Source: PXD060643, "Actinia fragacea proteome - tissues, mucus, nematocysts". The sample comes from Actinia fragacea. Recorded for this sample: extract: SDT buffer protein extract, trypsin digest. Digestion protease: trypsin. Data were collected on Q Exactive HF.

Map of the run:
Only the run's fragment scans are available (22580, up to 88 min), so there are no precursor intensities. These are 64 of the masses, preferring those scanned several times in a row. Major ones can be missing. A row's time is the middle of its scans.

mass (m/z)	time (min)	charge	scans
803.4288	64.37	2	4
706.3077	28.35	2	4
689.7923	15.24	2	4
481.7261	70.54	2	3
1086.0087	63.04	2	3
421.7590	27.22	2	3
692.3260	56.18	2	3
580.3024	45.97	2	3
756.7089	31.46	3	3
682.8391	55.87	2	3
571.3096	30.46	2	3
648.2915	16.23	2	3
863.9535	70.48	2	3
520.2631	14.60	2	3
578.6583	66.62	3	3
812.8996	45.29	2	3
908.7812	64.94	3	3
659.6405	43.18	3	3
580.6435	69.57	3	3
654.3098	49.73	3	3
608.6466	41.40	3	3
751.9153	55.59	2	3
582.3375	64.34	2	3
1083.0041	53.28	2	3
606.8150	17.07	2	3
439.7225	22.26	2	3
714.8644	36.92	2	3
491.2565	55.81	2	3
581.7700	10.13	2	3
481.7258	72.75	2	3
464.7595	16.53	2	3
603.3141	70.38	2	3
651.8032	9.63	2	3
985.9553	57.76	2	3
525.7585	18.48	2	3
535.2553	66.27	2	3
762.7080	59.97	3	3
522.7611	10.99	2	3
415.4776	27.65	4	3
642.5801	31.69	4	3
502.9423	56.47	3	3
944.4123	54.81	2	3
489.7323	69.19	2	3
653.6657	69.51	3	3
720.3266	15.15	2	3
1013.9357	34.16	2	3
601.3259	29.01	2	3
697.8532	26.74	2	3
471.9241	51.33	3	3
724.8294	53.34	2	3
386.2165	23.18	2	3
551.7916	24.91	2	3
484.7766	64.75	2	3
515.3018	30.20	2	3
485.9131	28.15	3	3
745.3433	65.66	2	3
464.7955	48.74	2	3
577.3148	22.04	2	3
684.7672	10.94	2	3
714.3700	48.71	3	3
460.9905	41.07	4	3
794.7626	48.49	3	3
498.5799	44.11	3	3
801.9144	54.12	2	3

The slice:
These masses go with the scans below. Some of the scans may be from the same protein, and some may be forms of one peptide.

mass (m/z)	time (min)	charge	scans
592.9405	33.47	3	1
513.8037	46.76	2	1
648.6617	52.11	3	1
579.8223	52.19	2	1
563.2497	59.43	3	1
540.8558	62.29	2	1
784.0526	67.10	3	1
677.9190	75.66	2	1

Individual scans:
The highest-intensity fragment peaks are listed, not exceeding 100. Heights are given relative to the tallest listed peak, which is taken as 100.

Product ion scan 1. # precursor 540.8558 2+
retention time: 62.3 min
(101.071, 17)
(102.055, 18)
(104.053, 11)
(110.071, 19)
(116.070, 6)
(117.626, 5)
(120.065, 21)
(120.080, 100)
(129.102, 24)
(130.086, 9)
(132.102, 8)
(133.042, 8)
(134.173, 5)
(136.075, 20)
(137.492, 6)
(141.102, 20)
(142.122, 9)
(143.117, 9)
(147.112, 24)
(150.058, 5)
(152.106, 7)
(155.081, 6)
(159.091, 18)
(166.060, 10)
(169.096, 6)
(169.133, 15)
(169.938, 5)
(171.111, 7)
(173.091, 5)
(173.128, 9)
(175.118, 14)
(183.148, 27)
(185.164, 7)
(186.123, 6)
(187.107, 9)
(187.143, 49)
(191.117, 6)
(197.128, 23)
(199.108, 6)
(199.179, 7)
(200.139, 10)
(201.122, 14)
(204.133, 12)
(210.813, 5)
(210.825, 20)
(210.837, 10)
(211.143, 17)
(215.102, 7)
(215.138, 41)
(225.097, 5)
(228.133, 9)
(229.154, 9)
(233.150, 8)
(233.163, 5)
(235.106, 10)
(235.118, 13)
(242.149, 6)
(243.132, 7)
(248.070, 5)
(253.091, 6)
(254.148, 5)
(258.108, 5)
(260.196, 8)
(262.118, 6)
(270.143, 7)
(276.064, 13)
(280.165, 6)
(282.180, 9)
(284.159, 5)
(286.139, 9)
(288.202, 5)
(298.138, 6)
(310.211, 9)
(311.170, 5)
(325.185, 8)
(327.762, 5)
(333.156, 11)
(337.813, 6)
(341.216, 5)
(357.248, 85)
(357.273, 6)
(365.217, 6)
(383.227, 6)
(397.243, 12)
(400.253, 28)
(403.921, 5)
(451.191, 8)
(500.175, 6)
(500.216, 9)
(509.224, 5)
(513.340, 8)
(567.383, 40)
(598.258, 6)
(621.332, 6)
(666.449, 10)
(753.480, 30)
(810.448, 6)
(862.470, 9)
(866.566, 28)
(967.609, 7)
Annotated peaks: 147.11 -> y1 +K, 260.20 -> y2 +L, 357.25 -> y3 +P, 567.38 -> y5 +PI, 666.45 -> y6 +V, 753.48 -> y7 +S, 866.57 -> y8 +L, 967.61 -> y9 +T, 215.14 -> b2 +LT, 129.10 -> y1-H2O, 130.09 -> y1-NH3, 197.13 -> b2-H2O, 310.21 -> b3-H2O, 397.24 -> b4-H2O, 187.14 -> a2, 284.16 -> internal SVP
Suggested sequence: LTLSVPIPLK
Confidence in the match: 99%

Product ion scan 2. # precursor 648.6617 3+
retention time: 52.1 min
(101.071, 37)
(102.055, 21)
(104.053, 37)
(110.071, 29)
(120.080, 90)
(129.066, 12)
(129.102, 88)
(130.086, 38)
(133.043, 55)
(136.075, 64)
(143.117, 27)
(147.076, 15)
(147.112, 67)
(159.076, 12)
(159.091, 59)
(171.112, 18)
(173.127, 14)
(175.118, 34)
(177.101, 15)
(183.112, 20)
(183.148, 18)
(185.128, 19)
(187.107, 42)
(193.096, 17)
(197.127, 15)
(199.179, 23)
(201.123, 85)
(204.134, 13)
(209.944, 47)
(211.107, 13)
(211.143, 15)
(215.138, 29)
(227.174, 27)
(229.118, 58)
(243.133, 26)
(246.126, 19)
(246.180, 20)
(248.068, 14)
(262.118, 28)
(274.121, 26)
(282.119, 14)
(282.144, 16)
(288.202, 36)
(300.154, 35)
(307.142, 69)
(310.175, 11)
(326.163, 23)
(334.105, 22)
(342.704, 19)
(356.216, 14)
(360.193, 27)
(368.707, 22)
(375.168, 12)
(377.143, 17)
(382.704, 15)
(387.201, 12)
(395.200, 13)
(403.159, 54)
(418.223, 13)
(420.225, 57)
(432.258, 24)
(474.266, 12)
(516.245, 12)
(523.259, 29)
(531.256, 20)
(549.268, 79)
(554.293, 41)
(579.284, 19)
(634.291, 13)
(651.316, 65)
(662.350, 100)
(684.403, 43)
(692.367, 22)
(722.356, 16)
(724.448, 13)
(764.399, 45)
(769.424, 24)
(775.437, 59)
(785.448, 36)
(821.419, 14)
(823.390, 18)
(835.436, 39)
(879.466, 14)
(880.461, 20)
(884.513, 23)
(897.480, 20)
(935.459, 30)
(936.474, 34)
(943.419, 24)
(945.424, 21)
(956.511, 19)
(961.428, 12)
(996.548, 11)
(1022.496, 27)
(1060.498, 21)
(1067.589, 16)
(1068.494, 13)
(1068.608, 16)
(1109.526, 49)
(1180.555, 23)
Annotated peaks: 147.11 -> y1 +K, 307.14 -> y2 +C(+57.02), 420.23 -> y3 +L, 549.27 -> y4 +E, 662.35 -> y5 +L, 775.44 -> y6 +L, 935.46 -> y7 +C(+57.02), 1022.50 -> y8 +S, 1109.53 -> y9 +S, 1180.56 -> y10 +A, 282.12 -> b3 +GSH, 395.20 -> b4 +L, 523.26 -> b5 +Q, 651.32 -> b6 +Q, 326.16 -> b6++, 764.40 -> b7 +L, 382.70 -> b7++, 835.44 -> b8 +A, 418.22 -> b8++, 129.10 -> y1-H2O, 130.09 -> y1-NH3, 531.26 -> y4-H2O, 634.29 -> b6-NH3, 356.22 -> internal LLE, 387.20 -> internal C(+57.02)LL, 403.16 -> internal ELC(+57.02), 516.25 -> internal C(+57.02)LLE, 101.07 -> imm. Q, 102.06 -> imm. E, 110.07 -> imm. H, 133.04 -> imm. C(cam)
Suggested sequence: GSHLQQLASSC(+57.02)LLELC(+57.02)K
Confidence in the match: 99%

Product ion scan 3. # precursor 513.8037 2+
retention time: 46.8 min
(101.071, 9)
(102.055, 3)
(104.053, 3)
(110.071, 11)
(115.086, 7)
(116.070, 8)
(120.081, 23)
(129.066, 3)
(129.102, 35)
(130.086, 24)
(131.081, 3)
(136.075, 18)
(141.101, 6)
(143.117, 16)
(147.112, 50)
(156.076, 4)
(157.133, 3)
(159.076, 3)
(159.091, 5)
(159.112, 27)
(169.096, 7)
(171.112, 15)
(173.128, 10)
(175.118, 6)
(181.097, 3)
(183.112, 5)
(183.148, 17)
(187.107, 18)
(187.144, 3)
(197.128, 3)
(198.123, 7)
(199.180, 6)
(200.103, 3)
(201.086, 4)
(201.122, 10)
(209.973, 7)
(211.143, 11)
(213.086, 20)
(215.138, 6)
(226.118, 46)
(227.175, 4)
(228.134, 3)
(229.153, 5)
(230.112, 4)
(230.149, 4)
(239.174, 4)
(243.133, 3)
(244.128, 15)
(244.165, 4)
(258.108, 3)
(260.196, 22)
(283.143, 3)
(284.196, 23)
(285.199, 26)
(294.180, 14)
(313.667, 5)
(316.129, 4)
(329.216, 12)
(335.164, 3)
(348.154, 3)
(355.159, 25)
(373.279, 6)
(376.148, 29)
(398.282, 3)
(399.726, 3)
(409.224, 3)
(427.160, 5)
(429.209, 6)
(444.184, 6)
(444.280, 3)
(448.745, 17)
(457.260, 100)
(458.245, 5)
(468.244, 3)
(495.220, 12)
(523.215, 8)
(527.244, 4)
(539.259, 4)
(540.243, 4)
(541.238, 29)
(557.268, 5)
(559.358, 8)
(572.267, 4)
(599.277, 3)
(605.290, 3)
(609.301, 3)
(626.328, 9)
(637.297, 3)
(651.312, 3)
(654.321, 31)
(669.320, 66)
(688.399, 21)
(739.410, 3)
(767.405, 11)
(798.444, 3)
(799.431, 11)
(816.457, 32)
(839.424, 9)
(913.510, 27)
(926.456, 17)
Annotated peaks: 147.11 -> y1 +K, 260.20 -> y2 +L, 373.28 -> y3 +I, 559.36 -> y4 +W, 243.13 -> b2 +EL, 468.24 -> b4 +PQ, 654.32 -> b5 +W, 767.41 -> b6 +I, 129.10 -> y1-H2O, 130.09 -> y1-NH3, 637.30 -> b5-NH3, 102.06 -> a1, 215.14 -> a2, 626.33 -> a5, 739.41 -> a6, 101.07 -> imm. Q, 159.09 -> imm. W
Suggested sequence: ELPQWILK
Confidence in the match: 60%

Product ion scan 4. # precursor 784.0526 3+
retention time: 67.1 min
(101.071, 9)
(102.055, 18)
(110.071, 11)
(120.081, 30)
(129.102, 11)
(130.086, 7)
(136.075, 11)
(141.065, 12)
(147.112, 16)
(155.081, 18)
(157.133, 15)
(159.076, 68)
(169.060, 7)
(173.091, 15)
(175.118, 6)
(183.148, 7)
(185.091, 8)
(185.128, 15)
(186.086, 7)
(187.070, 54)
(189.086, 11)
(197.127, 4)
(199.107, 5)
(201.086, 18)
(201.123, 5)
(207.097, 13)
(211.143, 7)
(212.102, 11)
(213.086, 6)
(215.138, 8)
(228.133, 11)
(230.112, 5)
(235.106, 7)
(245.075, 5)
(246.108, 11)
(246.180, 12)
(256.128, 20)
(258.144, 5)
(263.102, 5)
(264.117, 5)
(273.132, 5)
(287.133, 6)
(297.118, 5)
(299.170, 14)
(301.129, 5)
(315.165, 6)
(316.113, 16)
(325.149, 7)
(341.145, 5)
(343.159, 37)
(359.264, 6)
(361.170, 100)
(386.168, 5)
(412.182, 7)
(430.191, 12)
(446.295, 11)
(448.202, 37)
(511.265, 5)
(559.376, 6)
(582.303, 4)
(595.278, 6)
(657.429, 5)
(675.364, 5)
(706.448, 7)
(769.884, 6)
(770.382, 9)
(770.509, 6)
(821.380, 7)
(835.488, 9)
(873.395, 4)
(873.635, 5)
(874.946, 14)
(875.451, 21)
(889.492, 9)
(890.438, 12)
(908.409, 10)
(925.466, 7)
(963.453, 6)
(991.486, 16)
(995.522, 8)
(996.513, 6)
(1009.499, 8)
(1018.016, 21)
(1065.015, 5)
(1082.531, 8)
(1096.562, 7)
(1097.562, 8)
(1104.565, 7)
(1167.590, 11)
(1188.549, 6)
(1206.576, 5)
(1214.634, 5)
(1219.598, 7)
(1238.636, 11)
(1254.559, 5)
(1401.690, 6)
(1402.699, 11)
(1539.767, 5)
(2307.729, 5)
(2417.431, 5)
Annotated peaks: 147.11 -> y1 +K, 246.18 -> y2 +V, 359.26 -> y3 +I, 446.30 -> y4 +S, 559.38 -> y5 +L, 706.45 -> y6 +F, 835.49 -> y7 +E, 995.52 -> y8 +C(+57.02), 1096.56 -> y9 +T, 1167.59 -> y10 +A, 1238.64 -> y11 +A, 1401.69 -> y12 +Y, 769.88 -> y13++ +H, 874.95 -> y15++ +PL, 925.47 -> y16++ +T, 1018.02 -> y18++ +GQ, 1082.53 -> y19++ +E, 187.07 -> b2 +DA, 316.11 -> b3 +E, 1254.56 -> b12, 129.10 -> y1-H2O, 130.09 -> y1-NH3, 215.14 -> y4-NH3++, 1009.50 -> y18-NH3++, 169.06 -> b2-H2O, 159.08 -> a2, 287.13 -> internal GQT, 386.17 -> internal AEGQ, 511.27 -> internal PLHY, 582.30 -> internal PLHYA, 101.07 -> imm. Q, 102.06 -> imm. E, 110.07 -> imm. H, 120.08 -> imm. F, 136.08 -> imm. Y, 770.38 -> y13++ 13C, 875.45 -> y15++ 13C, 1097.56 -> y9 13C, 1402.70 -> y12 13C
Suggested sequence: DAEGQTPLHYAATC(+57.02)EFLSIVK
Confidence in the match: 99%

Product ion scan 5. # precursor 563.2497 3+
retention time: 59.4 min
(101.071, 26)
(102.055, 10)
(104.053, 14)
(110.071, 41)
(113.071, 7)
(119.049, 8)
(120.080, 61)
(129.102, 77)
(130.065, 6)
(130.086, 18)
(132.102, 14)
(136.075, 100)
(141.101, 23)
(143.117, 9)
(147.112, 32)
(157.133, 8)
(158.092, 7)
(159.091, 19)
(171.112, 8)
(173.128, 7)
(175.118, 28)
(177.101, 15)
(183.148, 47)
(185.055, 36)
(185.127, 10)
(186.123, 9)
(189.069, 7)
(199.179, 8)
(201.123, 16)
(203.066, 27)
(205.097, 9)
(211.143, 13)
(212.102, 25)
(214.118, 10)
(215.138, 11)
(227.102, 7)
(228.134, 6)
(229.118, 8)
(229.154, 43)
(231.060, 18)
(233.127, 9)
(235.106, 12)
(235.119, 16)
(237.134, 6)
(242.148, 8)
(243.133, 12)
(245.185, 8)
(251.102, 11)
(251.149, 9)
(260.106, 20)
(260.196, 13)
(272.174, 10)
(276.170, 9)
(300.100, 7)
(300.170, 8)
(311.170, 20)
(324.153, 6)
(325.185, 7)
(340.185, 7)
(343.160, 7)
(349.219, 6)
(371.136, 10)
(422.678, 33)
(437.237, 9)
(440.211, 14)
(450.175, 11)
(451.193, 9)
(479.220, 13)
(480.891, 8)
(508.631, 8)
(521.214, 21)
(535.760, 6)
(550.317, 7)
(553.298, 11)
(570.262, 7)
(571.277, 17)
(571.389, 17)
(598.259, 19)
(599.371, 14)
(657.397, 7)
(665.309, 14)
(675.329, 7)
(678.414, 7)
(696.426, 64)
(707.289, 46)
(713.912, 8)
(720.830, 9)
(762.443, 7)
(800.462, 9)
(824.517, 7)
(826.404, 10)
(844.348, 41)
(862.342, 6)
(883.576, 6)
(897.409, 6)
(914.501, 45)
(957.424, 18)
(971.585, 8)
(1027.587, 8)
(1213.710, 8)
Annotated peaks: 175.12 -> y1 +R, 450.18 -> y3 +C(+57.02)D, 521.21 -> y4 +A, 707.29 -> y5 +W, 844.35 -> y6 +H, 422.68 -> y6++, 957.42 -> y7 +L, 479.22 -> y7++, 535.76 -> y8++ +L, 571.28 -> y9++ +A, 665.31 -> y11++ +GM, 231.06 -> b2 +DD, 158.09 -> y1-NH3, 720.83 -> y12-NH3++, 203.07 -> a2, 260.11 -> internal GMA, 101.07 -> imm. Q, 104.05 -> imm. M, 110.07 -> imm. H, 159.09 -> imm. W
Suggested sequence: DDQGMALLHWAC(+57.02)DR
Confidence in the match: 99%

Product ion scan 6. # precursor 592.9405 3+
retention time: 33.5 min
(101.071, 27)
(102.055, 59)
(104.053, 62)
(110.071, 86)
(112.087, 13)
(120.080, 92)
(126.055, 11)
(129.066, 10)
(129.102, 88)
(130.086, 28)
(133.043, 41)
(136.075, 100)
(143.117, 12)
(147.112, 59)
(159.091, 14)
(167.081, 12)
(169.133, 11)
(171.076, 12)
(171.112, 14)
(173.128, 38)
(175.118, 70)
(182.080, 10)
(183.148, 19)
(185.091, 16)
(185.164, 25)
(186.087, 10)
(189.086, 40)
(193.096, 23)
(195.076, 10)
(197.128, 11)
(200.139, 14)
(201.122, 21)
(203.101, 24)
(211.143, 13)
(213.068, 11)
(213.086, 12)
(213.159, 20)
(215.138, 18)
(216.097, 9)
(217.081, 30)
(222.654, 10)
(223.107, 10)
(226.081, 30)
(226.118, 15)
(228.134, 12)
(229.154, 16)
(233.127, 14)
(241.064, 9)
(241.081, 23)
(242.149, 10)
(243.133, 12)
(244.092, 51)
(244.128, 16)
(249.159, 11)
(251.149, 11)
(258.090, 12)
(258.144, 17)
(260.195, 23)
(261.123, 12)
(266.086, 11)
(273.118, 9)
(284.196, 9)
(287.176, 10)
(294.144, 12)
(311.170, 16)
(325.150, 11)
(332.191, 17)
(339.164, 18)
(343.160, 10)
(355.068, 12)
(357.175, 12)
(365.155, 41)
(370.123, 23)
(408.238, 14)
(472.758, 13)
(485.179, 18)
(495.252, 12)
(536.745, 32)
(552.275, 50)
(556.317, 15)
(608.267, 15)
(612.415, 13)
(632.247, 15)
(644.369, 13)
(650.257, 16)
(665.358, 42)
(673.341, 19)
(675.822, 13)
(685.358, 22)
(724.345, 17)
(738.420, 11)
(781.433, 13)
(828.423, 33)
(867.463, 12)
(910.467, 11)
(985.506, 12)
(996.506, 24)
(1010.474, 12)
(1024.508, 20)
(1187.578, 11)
Annotated peaks: none
Suggested sequence: no confident match

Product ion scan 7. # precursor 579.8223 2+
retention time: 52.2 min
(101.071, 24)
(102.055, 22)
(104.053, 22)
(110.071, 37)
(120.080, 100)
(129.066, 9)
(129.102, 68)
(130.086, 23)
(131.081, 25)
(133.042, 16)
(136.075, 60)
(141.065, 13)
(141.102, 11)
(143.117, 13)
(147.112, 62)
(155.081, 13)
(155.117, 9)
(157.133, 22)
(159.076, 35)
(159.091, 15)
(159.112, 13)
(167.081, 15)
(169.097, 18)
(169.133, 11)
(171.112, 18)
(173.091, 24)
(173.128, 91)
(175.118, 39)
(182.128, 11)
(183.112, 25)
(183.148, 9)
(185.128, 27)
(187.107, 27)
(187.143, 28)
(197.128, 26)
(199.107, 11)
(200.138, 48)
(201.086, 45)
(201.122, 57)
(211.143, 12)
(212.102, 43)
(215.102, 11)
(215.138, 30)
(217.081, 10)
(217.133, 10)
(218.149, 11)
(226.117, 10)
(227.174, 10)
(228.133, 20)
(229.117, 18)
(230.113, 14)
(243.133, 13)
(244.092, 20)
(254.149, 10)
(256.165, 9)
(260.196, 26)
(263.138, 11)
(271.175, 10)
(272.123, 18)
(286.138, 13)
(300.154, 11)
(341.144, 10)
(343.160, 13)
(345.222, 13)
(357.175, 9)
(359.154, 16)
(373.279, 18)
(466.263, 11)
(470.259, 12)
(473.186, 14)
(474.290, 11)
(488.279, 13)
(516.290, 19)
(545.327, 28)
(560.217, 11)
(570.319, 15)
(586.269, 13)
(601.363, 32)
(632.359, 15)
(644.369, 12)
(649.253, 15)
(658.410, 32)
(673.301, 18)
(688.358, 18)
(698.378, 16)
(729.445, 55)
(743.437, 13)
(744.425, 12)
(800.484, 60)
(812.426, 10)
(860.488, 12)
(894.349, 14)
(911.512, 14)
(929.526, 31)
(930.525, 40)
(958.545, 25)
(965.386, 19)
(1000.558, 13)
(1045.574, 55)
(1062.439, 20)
Annotated peaks: 147.11 -> y1 +K, 260.20 -> y2 +L, 474.29 -> y4 +DV, 545.33 -> y5 +A, 658.41 -> y6 +L, 729.45 -> y7 +A, 800.48 -> y8 +A, 929.53 -> y9 +E, 1000.56 -> y10 +A, 159.08 -> b2 +AS, 230.11 -> b3 +A, 359.15 -> b4 +E, 129.10 -> y1-H2O, 130.09 -> y1-NH3, 911.51 -> y9-H2O, 141.07 -> b2-H2O, 212.10 -> b3-H2O, 341.14 -> b4-H2O, 131.08 -> a2, 256.17 -> internal AAL, 272.12 -> internal AEA, 286.14 -> internal ADV, 300.15 -> internal LAD, 343.16 -> internal AEAA, 102.06 -> imm. E
Suggested sequence: ASAEAALADVLK
Confidence in the match: 99%

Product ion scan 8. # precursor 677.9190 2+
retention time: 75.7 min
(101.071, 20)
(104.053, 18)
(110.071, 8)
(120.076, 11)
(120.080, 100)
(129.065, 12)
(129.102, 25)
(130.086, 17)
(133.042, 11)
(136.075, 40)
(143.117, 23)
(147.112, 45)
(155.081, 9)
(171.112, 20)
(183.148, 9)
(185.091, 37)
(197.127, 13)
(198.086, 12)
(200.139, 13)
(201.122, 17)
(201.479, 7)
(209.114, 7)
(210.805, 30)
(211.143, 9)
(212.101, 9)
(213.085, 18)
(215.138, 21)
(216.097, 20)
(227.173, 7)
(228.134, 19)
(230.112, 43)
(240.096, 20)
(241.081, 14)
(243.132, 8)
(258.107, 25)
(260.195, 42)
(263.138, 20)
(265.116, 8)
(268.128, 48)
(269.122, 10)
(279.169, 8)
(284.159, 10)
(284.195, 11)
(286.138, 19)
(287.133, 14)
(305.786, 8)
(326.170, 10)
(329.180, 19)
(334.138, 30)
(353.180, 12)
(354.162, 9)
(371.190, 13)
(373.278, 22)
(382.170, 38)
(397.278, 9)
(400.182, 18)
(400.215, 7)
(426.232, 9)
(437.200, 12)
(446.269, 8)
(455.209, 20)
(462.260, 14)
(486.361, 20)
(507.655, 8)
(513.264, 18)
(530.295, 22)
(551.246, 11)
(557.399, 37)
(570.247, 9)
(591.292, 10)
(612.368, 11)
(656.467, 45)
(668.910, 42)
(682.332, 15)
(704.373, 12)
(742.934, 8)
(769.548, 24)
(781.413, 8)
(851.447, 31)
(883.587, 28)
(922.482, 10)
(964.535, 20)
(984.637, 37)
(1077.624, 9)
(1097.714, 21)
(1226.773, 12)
Annotated peaks: 147.11 -> y1 +K, 260.20 -> y2 +L, 373.28 -> y3 +L, 486.36 -> y4 +L, 557.40 -> y5 +A, 656.47 -> y6 +V, 769.55 -> y7 +L, 883.59 -> y8 +N, 984.64 -> y9 +T, 1097.71 -> y10 +L, 1226.77 -> y11 +E, 258.11 -> b2 +QE, 371.19 -> b3 +L, 129.10 -> y1-H2O, 130.09 -> y1-NH3, 240.10 -> b2-H2O, 241.08 -> b2-NH3, 353.18 -> b3-H2O, 354.16 -> b3-NH3, 455.21 -> b4-NH3, 682.33 -> b6-NH3, 964.54 -> b9-H2O, 1077.62 -> b10-H2O, 101.07 -> a1, 230.11 -> a2, 668.91 -> parent-H2O++, 284.20 -> internal LVA, 329.18 -> internal LTN, 397.28 -> internal LVAL
Suggested sequence: QELTNLVALLLK
Confidence in the match: 99%

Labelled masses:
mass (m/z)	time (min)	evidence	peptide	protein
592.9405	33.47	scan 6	not assigned	-
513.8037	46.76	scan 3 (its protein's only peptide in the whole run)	ELPQWILK (uncertain)	LOW QUALITY PROTEIN: transcription activator BRG1-like (A0A6P8IE62), if the peptide is right (rests on one peptide)
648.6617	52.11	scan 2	GSHLQQLASSC(+57.02)LLELC(+57.02)K	EIF-2-alpha kinase activator GCN1-like (A0A6P8H2I4)
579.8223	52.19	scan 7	ASAEAALADVLK	EIF-2-alpha kinase activator GCN1-like (A0A6P8H2I4)
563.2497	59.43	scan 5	DDQGMALLHWAC(+57.02)DR	Acyl-CoA-binding domain-containing protein 6 (A0A6P8I758)
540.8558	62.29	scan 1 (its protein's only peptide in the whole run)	LTLSVPIPLK	Protein C12orf4 homolog (A0A6P8GX27) (rests on one peptide)
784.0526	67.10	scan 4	DAEGQTPLHYAATC(+57.02)EFLSIVK	Acyl-CoA-binding domain-containing protein 6 (A0A6P8I758)
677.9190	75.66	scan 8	QELTNLVALLLK	EIF-2-alpha kinase activator GCN1-like (A0A6P8H2I4)

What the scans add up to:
- Scans 2, 7 and 8: 3 peptides of EIF-2-alpha kinase activator GCN1-like (LOC116287287, A0A6P8H2I4, Actinia tenebrosa). These scans cover residues 856-867, 1056-1072 and 2612-2623 of its 2677 residues.
- Scans 4 and 5: 2 peptides of Acyl-CoA-binding domain-containing protein 6 (LOC116296912, A0A6P8I758, Actinia tenebrosa). These scans cover residues 170-183 and 203-223 of its 259 residues.